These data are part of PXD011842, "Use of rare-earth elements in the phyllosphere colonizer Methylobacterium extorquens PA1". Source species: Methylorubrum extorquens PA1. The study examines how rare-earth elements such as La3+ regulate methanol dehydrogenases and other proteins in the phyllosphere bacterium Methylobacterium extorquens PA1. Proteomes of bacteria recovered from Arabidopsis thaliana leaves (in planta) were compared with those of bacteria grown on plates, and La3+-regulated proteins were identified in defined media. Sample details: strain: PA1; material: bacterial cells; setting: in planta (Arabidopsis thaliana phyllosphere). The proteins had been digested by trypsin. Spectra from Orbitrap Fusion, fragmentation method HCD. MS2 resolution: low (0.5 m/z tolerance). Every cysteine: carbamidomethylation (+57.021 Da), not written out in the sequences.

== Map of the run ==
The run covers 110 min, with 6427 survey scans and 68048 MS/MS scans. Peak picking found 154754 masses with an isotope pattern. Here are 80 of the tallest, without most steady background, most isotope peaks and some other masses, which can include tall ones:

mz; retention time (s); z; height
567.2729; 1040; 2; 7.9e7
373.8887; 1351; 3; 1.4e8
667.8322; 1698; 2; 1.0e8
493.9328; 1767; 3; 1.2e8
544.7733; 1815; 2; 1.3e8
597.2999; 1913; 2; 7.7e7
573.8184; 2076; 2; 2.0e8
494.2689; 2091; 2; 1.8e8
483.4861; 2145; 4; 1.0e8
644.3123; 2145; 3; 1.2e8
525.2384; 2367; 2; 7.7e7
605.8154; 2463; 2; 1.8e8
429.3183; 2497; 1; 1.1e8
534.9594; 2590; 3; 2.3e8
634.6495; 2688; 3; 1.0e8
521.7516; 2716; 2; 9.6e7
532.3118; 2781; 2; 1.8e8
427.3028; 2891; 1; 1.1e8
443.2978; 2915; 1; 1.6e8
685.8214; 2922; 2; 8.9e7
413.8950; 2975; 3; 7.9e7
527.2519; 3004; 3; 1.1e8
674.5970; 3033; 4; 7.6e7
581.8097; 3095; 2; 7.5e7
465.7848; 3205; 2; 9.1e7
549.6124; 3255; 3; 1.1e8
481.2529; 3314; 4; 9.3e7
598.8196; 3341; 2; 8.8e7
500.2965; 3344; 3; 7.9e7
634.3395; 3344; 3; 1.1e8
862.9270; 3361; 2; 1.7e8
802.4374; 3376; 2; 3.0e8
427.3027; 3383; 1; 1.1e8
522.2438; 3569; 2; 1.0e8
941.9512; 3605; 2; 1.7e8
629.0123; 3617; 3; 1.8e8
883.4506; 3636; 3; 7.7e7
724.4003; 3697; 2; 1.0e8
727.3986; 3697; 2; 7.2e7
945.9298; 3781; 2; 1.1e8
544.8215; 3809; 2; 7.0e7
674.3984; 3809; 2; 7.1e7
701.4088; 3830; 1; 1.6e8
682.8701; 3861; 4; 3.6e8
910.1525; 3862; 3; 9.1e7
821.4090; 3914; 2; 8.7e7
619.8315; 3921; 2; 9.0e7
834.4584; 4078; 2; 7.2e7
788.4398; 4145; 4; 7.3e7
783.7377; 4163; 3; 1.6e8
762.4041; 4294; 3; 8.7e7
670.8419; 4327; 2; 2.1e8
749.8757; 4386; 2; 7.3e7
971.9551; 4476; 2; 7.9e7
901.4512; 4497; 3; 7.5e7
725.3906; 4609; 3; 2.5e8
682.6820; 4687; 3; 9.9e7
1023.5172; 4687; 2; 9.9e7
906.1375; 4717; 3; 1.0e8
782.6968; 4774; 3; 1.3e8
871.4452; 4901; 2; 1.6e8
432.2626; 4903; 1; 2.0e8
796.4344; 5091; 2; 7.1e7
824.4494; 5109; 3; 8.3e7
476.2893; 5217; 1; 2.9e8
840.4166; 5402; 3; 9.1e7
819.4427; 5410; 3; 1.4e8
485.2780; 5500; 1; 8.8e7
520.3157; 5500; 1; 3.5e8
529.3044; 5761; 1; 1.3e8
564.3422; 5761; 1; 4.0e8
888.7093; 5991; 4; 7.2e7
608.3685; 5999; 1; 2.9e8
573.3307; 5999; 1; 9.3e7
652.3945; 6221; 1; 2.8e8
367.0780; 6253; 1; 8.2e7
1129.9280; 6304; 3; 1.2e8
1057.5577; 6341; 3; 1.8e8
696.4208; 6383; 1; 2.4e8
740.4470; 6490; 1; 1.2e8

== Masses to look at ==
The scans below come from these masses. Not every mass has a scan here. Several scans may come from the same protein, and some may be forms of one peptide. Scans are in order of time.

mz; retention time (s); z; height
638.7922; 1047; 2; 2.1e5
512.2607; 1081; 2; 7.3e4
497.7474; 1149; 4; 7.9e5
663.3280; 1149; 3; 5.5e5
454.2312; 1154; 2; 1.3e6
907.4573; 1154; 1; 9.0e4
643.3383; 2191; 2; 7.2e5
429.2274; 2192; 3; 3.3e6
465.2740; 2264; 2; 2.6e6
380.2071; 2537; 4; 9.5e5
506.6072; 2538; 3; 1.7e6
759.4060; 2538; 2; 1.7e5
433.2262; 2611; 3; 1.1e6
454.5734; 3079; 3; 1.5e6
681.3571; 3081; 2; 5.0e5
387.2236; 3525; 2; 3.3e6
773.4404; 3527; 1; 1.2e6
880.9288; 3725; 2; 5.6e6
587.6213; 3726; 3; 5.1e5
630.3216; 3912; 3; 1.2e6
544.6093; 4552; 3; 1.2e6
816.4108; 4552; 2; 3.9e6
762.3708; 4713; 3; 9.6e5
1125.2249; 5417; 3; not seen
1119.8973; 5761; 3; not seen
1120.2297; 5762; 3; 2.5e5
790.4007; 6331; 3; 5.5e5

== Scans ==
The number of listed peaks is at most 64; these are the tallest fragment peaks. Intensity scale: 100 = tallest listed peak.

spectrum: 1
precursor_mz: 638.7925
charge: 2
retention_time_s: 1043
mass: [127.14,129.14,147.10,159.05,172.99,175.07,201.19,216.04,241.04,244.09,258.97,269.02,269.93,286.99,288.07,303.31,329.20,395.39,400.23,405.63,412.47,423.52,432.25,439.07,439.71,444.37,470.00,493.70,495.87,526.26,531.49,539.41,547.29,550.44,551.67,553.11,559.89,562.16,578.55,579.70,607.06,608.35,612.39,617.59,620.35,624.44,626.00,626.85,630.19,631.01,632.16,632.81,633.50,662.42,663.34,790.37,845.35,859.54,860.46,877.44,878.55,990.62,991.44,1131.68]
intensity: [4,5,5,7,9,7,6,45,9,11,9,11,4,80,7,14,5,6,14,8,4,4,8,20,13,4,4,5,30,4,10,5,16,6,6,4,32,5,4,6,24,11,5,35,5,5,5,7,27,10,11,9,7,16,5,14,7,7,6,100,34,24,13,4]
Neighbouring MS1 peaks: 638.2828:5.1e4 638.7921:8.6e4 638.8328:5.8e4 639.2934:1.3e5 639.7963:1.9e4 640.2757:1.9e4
Candidates, best first:
1. [Carbamyl]-DGAISQDDEKR (confidence 85%)
2. anything else (confidence 15%)
Protein: Ribosome-recycling factor (frr, A9W4H6, Methylorubrum extorquens)
Ions assigned:
159.05	b1
175.07	y1
216.04	b2
258.97	a3
269.02	b3-H2O
286.99	b3
303.31	y2
400.23	b4
432.25	y3
495.87	y8^2
531.49	y9^2
547.29	y4
559.89	y10^2
662.42	y5
663.34	y5 13C
790.37	y6
845.35	b8
859.54	y7-H2O
877.44	y7
878.55	y7 13C
990.62	y8
991.44	y8 13C

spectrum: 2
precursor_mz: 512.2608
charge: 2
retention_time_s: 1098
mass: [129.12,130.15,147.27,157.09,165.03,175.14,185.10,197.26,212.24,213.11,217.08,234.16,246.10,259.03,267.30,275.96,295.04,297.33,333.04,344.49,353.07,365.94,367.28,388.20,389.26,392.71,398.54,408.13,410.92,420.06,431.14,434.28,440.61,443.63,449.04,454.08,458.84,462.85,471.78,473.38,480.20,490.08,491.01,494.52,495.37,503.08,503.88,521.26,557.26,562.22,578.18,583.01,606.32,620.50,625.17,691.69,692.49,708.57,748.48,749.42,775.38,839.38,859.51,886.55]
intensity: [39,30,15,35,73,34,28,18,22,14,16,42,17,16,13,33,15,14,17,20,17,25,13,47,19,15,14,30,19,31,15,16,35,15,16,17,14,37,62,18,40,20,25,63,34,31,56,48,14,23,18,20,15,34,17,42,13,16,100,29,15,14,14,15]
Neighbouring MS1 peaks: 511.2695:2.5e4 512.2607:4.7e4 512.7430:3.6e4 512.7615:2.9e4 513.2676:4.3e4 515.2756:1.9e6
Candidates, best first:
1. M[Oxidation]QGAVSSLSK (confidence 99%)
Protein: Ribosome-recycling factor (frr, A9W4H6, Methylorubrum extorquens)
Ions assigned:
129.12	y1-H2O
147.27	y1
217.08	y2-NH3
234.16	y2
259.03	b2-NH3
275.96	b2
333.04	b3
434.28	y4
521.26	y5
620.50	y6
691.69	y7
748.48	y8
749.42	y8 13C
859.51	b9-H2O or y9-NH3

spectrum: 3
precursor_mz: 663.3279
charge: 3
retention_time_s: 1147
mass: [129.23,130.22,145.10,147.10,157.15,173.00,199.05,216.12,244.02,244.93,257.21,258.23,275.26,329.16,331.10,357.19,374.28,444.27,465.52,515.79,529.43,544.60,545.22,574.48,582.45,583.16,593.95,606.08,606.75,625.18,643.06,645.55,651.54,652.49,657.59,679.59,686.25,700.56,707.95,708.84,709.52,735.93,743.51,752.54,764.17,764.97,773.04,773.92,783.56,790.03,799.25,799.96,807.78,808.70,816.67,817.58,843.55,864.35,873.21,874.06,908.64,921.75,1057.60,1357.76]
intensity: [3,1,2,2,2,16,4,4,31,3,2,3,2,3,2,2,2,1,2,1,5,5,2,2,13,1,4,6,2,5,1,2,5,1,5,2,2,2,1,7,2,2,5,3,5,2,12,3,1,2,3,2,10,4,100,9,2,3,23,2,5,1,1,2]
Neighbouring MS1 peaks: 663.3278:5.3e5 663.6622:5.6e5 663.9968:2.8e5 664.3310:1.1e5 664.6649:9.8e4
Candidates, best first:
1. DGAISQDDEKRQAAEVQK (confidence 99%)
Protein: Ribosome-recycling factor (frr, A9W4H6, Methylorubrum extorquens)
Ions assigned:
147.10	y1
173.00	b2
216.12	a3
244.02	b3
258.23	y2-NH3
329.16	a4
374.28	y3
529.43	y9^2
582.45	y15^3
593.95	y10^2
606.08	y16^3
625.18	y17^3
651.54	y11^2
657.59	precursor-H2O^3
708.84	y12^2
743.51	b14^2
773.04	y13^2
807.78	b15^2
816.67	y14^2
873.21	y15^2
908.64	y16^2
1057.60	y9

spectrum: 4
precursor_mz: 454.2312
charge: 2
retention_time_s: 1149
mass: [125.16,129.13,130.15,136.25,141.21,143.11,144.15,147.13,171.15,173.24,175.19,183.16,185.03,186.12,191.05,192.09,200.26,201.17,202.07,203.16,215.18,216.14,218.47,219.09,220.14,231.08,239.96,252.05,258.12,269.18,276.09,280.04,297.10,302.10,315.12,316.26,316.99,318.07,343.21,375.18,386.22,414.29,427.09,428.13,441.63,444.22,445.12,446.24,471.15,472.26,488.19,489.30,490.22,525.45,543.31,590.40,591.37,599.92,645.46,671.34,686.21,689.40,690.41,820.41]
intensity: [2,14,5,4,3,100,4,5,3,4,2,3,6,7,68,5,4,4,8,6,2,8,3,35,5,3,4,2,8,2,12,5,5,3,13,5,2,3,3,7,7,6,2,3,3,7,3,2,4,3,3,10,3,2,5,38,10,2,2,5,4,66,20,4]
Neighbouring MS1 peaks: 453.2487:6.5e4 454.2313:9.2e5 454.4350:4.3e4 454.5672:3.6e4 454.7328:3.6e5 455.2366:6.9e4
Candidates, best first:
1. SMVTNVEK (confidence 99%)
Protein: Ribosome-recycling factor (frr, A9W4H6, Methylorubrum extorquens)
Ions assigned:
129.13	y1-H2O
147.13	y1
191.05	a2
201.17	b2-H2O
219.09	b2
258.12	y2-H2O
276.09	y2
318.07	b3
375.18	y3
489.30	y4
490.22	y4 13C
590.40	y5
591.37	y5 13C
671.34	y6-H2O
689.40	y6
690.41	y6 13C
820.41	y7

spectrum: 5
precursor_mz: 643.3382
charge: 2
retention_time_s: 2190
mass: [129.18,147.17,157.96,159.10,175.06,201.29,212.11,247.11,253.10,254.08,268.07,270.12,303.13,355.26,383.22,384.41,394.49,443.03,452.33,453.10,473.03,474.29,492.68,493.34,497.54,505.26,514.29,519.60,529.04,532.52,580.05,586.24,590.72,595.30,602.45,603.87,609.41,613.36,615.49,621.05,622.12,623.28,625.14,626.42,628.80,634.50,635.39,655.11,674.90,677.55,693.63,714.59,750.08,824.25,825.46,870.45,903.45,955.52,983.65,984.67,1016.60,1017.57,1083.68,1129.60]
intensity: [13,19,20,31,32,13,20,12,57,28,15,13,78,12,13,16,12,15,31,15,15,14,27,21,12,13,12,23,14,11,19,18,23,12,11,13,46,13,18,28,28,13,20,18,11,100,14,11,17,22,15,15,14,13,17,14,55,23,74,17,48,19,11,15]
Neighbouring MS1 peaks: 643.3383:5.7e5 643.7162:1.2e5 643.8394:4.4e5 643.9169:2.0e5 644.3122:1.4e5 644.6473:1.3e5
Candidates, best first:
1. LRIPEMNEQR (confidence 98%)
Protein: Ribosome-recycling factor (frr, A9W4H6, Methylorubrum extorquens)
Ions assigned:
175.06	y1
253.10	b2-NH3
270.12	b2
303.13	y2
355.26	a3
383.22	b3
452.33	y7^2 or a4
609.41	b5
634.50	precursor-H2O^2
677.55	y5
903.45	y7
983.65	b8
984.67	b8 13C
1016.60	y8
1017.57	y8 13C

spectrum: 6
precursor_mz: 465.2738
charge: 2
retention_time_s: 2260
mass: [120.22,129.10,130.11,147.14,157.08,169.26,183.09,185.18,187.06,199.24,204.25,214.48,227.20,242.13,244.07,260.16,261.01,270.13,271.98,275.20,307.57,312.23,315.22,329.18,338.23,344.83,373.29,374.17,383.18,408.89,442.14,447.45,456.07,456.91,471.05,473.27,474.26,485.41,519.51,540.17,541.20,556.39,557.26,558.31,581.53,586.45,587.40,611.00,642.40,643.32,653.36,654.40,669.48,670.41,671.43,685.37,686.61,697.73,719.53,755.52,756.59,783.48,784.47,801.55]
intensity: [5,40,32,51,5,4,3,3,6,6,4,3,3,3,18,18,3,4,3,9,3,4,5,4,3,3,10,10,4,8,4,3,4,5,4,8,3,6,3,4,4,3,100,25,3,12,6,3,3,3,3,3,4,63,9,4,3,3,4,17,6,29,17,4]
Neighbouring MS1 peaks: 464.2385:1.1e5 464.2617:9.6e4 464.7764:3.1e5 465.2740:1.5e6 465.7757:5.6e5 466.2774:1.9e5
Candidates, best first:
1. RDGLDILK (confidence 99%)
Protein: Ribosome-recycling factor (frr, A9W4H6, Methylorubrum extorquens)
Ions assigned:
129.10	a1
147.14	y1
244.07	a2
260.16	y2
312.23	b3-NH3
329.18	b3
373.29	y3
540.17	b5-NH3
557.26	b5
558.31	b5 13C
642.40	a6
653.36	b6-NH3
670.41	b6
671.43	b6 13C
755.52	y7-H2O or a7
783.48	b7
784.47	b7 13C

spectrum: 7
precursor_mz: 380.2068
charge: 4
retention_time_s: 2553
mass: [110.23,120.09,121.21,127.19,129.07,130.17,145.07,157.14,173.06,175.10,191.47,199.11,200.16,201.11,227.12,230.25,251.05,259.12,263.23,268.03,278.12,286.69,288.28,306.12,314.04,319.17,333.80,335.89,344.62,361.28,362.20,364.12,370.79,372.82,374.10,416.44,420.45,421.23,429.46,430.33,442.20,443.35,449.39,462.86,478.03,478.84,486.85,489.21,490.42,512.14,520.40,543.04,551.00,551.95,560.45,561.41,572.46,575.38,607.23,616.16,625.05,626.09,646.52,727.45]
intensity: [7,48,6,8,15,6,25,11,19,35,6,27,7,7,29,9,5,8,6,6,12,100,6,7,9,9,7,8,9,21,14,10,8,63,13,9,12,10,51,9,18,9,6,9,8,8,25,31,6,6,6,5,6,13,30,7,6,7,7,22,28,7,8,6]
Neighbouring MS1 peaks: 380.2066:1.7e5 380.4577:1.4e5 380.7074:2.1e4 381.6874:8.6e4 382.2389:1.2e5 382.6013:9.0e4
Candidates, best first:
1. ATPEFDLGDIKRR (confidence 99%)
Protein: Ribosome-recycling factor (frr, A9W4H6, Methylorubrum extorquens)
Ions assigned:
120.09	Imm-F
145.07	a2
157.14	y1-H2O
173.06	b2
175.10	y1
230.25	y3^2
286.69	y7^3 or y4^2
372.82	y6^2
374.10	y9^3
416.44	b8^2
429.46	y7^2
442.20	y3-NH3
486.85	y8^2
560.45	y9^2
572.46	y4
625.05	y10^2

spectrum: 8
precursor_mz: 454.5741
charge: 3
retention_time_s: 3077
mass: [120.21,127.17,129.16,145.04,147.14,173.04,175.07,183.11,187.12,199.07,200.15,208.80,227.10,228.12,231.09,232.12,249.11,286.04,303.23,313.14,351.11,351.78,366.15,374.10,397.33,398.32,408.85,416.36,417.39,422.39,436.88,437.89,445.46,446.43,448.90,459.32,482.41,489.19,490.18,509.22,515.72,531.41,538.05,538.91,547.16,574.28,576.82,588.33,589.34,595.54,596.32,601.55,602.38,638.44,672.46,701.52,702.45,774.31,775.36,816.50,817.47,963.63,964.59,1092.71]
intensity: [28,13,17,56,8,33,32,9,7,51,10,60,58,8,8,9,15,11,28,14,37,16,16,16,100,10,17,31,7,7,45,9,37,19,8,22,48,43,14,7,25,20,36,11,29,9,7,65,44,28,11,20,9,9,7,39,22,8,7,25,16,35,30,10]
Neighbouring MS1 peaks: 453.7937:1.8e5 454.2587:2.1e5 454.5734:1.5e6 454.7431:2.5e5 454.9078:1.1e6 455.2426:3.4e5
Compared with scan 7, the neutral mass is about 156.10 Da lighter. Shared peaks include that scan's b2 and y1. Shifted by that mass, divided by the ion's charge: that scan's y4 to 416.36 (y3 here), y7^2 to 351.11 (y6^2 here), y8^2 to 408.85 (y7^2 here), y9^2 to 482.41 (y8^2 here), y10^2 to 547.16 (y9^2 here).
Candidates, best first:
1. ATPEFDLGDIKR (confidence 99%)
Protein: Ribosome-recycling factor (frr, A9W4H6, Methylorubrum extorquens)
Ions assigned:
120.21	Imm-F
145.04	a2
173.04	b2
175.07	y1
208.80	y3^2
303.23	y2
351.11	y6^2
397.33	y10^3
408.85	y7^2
416.36	y3
417.39	y3 13C
448.90	precursor-H2O^3
482.41	y8^2
531.41	y4
547.16	y9^2
588.33	y5
595.54	y10^2
701.52	y6
702.45	y6 13C
774.31	b7
816.50	y7
817.47	y7 13C
963.63	y8
1092.71	y9

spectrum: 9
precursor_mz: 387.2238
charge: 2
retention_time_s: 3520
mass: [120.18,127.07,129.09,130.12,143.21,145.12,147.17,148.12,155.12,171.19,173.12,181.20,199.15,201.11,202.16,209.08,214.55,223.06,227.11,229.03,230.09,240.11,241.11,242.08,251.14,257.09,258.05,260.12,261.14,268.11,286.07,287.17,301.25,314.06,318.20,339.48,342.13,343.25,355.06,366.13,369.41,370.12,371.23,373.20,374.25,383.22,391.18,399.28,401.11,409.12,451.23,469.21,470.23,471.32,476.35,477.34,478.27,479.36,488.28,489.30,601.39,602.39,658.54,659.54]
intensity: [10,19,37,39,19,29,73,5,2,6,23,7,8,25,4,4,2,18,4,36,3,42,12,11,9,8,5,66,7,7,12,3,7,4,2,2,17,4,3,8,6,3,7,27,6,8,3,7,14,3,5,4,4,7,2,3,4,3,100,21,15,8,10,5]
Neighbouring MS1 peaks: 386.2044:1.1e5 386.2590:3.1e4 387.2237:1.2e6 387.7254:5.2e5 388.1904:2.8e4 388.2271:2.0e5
Compared with scan 6, the neutral mass is about 156.10 Da lighter. Shared peaks include that scan's y1, y2 and y3. Shifted by that mass: that scan's b3 to 173.12 (b2 here), b5 to 401.11 (b4 here).
Candidates, best first:
1. DGLDILK (confidence 99%)
Protein: Ribosome-recycling factor (frr, A9W4H6, Methylorubrum extorquens)
Ions assigned:
129.09	y1-H2O
145.12	a2
147.17	y1
173.12	b2
260.12	y2
268.11	b3-H2O
286.07	b3
373.20	y3
374.25	y3 13C
383.22	b4-H2O
401.11	b4
470.23	y4-H2O
488.28	y4
489.30	y4 13C
601.39	y5
658.54	y6
659.54	y6 13C

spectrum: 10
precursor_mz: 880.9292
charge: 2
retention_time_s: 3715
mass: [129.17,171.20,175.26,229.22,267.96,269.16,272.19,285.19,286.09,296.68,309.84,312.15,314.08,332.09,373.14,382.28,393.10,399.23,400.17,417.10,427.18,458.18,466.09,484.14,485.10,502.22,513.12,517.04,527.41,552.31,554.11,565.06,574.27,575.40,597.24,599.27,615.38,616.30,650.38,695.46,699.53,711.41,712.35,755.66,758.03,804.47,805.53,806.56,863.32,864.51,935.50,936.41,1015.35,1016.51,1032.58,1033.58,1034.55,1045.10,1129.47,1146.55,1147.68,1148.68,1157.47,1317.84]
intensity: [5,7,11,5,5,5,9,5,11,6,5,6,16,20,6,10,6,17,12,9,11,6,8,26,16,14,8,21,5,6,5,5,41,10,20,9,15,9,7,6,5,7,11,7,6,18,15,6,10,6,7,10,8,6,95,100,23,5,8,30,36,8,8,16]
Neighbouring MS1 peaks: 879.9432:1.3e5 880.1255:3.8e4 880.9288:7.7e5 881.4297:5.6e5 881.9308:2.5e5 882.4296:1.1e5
Candidates, best first:
1. ESDLGLNPMTEGQTIR (confidence 99%)
Protein: Ribosome-recycling factor (frr, A9W4H6, Methylorubrum extorquens)
Ions assigned:
175.26	y1
314.08	b3-H2O
332.09	b3
417.10	a4
427.18	b4-H2O
484.14	b5-H2O
502.22	b5
517.04	y9^2 or y4
574.27	y5
575.40	y5 13C
597.24	b6-H2O
615.38	b6
711.41	b7-H2O
712.35	b7-NH3
804.47	y7
935.50	y8
1015.35	y9-NH3
1016.51	y9-NH3 13C
1032.58	y9
1129.47	y10-NH3
1146.55	y10

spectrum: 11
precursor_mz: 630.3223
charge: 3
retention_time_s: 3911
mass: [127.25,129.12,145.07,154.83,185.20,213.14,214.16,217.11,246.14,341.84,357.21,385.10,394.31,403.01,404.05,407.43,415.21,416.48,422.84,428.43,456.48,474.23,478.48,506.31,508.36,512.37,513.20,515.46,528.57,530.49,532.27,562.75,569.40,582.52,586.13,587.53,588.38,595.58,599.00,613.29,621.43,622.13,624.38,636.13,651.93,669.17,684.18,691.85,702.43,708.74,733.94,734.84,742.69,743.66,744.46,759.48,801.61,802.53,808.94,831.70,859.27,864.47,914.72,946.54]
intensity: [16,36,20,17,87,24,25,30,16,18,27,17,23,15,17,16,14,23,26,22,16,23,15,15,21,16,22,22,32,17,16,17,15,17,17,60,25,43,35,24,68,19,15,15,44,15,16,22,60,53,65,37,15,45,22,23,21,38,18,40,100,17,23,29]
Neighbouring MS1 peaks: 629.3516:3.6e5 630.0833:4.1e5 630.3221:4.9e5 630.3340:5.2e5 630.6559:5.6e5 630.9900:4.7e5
Candidates, best first:
1. ATDDAINEIDGVLASKEK (confidence 99%)
Protein: Ribosome-recycling factor (frr, A9W4H6, Methylorubrum extorquens)
Ions assigned:
129.12	y1-H2O
474.23	b5 or y9^2
569.40	b6-H2O
587.53	b6
588.38	b6 13C
599.00	b12-H2O^2
651.93	y12^2
708.74	y13^2
743.66	b15^2
801.61	y15^2
831.70	y8
859.27	y16^2
946.54	y9

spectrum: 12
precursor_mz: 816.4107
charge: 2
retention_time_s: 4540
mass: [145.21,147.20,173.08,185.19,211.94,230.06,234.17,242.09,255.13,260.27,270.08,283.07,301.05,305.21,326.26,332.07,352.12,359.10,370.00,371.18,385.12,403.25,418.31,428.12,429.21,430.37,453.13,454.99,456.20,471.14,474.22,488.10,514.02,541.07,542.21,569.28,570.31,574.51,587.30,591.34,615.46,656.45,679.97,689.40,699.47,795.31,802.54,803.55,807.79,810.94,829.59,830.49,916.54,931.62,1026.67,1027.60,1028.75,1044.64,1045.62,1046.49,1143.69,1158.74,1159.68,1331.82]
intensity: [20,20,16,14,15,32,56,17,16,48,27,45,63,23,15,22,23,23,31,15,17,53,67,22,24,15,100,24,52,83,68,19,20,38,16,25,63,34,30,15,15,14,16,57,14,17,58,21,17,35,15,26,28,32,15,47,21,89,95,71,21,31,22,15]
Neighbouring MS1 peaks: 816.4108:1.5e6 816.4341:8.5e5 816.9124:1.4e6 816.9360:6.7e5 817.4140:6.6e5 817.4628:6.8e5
Against scan 11, the neutral mass is about 257.14 Da lighter. The peaks in common include scan 11's b6. Shifted by that mass: that scan's y8 to 574.51 (y6 here), y9 to 689.40 (y7 here).
Candidates, best first:
1. ATDDAINEIDGVLASK (confidence 99%)
Protein: Ribosome-recycling factor (frr, A9W4H6, Methylorubrum extorquens)
Ions assigned:
145.21	a2
147.20	y1
173.08	b2
234.17	y2
260.27	a3
270.08	b3-H2O
305.21	y3
385.12	b4-H2O
403.25	b4
418.31	y4
456.20	b5-H2O
474.22	b5
569.28	b6-H2O
574.51	y6
587.30	b6
615.46	y12^2
689.40	y7
802.54	y8
803.55	y8 13C
807.79	precursor-H2O^2
830.49	b8
931.62	y9
1045.62	y10
1046.49	y10 13C
1158.74	y11
1159.68	y11 13C

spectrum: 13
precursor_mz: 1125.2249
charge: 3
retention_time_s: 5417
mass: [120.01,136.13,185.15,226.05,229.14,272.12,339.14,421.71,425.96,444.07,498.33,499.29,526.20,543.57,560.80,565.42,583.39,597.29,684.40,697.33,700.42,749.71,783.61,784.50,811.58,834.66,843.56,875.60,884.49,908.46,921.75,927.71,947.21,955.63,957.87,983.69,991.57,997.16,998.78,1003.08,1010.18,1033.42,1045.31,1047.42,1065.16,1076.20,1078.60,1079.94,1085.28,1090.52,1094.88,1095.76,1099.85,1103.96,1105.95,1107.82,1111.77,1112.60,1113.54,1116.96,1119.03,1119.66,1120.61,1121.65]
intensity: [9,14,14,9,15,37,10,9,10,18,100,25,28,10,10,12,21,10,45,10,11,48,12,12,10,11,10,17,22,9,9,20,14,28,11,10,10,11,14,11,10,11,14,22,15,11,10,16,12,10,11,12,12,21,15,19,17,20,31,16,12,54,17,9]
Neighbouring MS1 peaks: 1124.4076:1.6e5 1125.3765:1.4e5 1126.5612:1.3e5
Candidates, best first:
1. ATPSLLDPIQVEAYGSSM[Oxidation]PM[Oxidation]AQVATVSVPEPR (confidence 90%)
Protein: Ribosome-recycling factor (frr, A9W4H6, Methylorubrum extorquens)
Ions assigned:
136.13	Imm-Y
272.12	y2
498.33	y4
499.29	y4 13C
583.39	b6
597.29	y5
684.40	y6
749.71	y14^2
783.61	y7
884.49	y8
908.46	b9
955.63	y9

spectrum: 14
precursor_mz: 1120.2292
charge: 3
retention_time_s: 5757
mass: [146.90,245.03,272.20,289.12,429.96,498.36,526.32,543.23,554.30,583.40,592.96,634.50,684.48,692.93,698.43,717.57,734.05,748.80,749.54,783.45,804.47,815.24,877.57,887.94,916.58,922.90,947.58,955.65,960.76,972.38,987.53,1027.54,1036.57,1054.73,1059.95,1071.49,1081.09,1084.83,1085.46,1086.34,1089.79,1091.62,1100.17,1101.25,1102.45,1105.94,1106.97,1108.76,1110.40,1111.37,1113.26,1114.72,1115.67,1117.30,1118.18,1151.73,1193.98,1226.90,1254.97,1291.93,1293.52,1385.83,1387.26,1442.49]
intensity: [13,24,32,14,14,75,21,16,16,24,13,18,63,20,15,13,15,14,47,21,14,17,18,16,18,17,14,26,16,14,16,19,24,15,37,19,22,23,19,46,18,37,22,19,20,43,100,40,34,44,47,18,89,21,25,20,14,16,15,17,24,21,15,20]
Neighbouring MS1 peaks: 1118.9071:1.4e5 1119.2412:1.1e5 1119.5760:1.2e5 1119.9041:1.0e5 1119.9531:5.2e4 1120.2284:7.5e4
Candidates, best first:
1. ATPSLLDPIQVEAYGSSMPM[Oxidation]AQVATVSVPEPR with an M+1 precursor (confidence 85%)
2. ATPSLLDPIQVEAYGSSM[Oxidation]PMAQVATVSVPEPR with an M+1 precursor (confidence 5%)
Protein: Ribosome-recycling factor (frr, A9W4H6, Methylorubrum extorquens)
Ions assigned for the first candidate:
272.20	y2
498.36	y4
583.40	b6
684.48	y6
698.43	b7
749.54	y14^2
783.45	y7
815.24	y15^2
955.65	y9
1036.57	b10
1054.73	y10

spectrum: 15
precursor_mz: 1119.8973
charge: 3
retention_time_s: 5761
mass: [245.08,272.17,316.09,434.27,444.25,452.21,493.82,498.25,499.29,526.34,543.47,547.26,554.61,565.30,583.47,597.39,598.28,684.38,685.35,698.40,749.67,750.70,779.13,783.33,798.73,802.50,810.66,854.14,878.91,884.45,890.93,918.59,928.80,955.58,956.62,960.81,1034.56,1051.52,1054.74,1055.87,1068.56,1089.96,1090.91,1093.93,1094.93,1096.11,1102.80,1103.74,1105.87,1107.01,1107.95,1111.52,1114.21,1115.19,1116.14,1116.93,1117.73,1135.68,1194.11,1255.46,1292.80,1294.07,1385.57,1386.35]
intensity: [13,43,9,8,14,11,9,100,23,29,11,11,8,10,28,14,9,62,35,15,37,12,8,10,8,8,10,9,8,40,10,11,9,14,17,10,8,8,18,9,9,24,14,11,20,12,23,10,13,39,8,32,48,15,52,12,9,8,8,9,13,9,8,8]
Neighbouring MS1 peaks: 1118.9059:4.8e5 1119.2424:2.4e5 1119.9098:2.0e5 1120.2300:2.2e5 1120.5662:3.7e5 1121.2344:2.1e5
Compared with scan 13, this peptide measures about 15.98 Da lighter. The peaks in common include scan 13's y2, y4, y5, y6, y7, y8, y9 and y14^2.
Candidates, best first:
1. ATPSLLDPIQVEAYGSSMPM[Oxidation]AQVATVSVPEPR (confidence 85%)
2. ATPSLLDPIQVEAYGSSM[Oxidation]PMAQVATVSVPEPR (confidence 5%)
Protein: Ribosome-recycling factor (frr, A9W4H6, Methylorubrum extorquens)
Ions assigned for the first candidate:
272.17	y2
452.21	b5-H2O
498.25	y4
499.29	y4 13C
565.30	b6-H2O
583.47	b6
597.39	y5
684.38	y6
685.35	y6 13C
698.40	b7
749.67	y14^2
783.33	y7
884.45	y8
955.58	y9
1054.74	y10
1055.87	y10 13C
1111.52	y21^2
1114.21	precursor-H2O^3
1135.68	b11

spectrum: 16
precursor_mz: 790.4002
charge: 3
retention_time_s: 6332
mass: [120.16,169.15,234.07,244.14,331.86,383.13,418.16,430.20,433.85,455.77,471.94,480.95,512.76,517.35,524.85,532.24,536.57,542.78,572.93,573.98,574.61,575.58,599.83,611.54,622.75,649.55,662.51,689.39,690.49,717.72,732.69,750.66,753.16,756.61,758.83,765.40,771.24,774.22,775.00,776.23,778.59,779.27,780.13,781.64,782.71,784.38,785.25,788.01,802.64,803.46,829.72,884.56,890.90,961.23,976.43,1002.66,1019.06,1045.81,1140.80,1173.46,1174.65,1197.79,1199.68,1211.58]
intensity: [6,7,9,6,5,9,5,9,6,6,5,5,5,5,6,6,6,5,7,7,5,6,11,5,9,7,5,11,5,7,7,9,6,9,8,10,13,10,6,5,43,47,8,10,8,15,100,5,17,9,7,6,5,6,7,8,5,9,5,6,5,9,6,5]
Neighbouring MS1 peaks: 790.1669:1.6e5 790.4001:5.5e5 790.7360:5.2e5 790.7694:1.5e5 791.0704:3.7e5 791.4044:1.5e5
Compared with scan 12, this peptide measures about 737.37 Da heavier. Shared peaks include that scan's y2, y4, y7, y8 and y10. Shifted by that mass: scan 12's b5 to 1211.58 (b12 here).
Candidates, best first:
1. [Gln->pyro-Glu]-QAAEVQKATDDAINEIDGVLASK (confidence 99%)
Protein: Ribosome-recycling factor (frr, A9W4H6, Methylorubrum extorquens)
Ions assigned:
234.07	y2
383.13	b4
418.16	y4
455.77	b9^2
517.35	y5
689.39	y7
690.49	y7 13C
802.64	y8
803.46	y8 13C
976.43	b19^2
1045.81	y10
1211.58	b12

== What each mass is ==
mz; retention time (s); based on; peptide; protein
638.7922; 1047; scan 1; [Carbamyl]-DGAISQDDEKR; frr
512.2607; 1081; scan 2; M[Oxidation]QGAVSSLSK; frr
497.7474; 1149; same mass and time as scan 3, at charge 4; DGAISQDDEKRQAAEVQK; frr
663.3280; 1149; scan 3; DGAISQDDEKRQAAEVQK; frr
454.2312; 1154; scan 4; SMVTNVEK; frr
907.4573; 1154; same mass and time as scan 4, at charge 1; SMVTNVEK; frr
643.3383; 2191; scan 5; LRIPEMNEQR; frr
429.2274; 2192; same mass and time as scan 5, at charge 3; LRIPEMNEQR; frr
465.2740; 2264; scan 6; RDGLDILK; frr
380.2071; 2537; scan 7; ATPEFDLGDIKRR; frr
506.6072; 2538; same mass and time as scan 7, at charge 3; ATPEFDLGDIKRR; frr
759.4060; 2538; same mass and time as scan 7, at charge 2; ATPEFDLGDIKRR; frr
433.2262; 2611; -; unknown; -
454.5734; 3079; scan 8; ATPEFDLGDIKR; frr
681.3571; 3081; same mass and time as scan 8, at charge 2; ATPEFDLGDIKR; frr
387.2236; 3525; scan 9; DGLDILK; frr
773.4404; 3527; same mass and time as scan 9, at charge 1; DGLDILK; frr
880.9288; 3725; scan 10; ESDLGLNPMTEGQTIR; frr
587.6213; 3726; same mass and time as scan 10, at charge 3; ESDLGLNPMTEGQTIR; frr
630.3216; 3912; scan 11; ATDDAINEIDGVLASKEK; frr
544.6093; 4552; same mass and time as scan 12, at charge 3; ATDDAINEIDGVLASK; frr
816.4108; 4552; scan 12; ATDDAINEIDGVLASK; frr
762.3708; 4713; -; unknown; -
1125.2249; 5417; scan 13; ATPSLLDPIQVEAYGSSM[Oxidation]PM[Oxidation]AQVATVSVPEPR; frr
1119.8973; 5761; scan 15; ATPSLLDPIQVEAYGSSMPM[Oxidation]AQVATVSVPEPR (site uncertain); frr
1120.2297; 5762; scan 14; ATPSLLDPIQVEAYGSSMPM[Oxidation]AQVATVSVPEPR with an M+1 precursor (site uncertain); frr
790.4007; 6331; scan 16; [Gln->pyro-Glu]-QAAEVQKATDDAINEIDGVLASK; frr

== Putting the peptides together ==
- Scans 1, 2, 3, 4, 5, 6, 7, 8, 9, 10, 11, 12, 13, 14, 15 and 16: 14 peptides of Ribosome-recycling factor (frr, A9W4H6, Methylorubrum extorquens). These scans cover residues 2-24, 34-65, 75-82, 86-111, 135-142 and 147-182 of its 187 residues.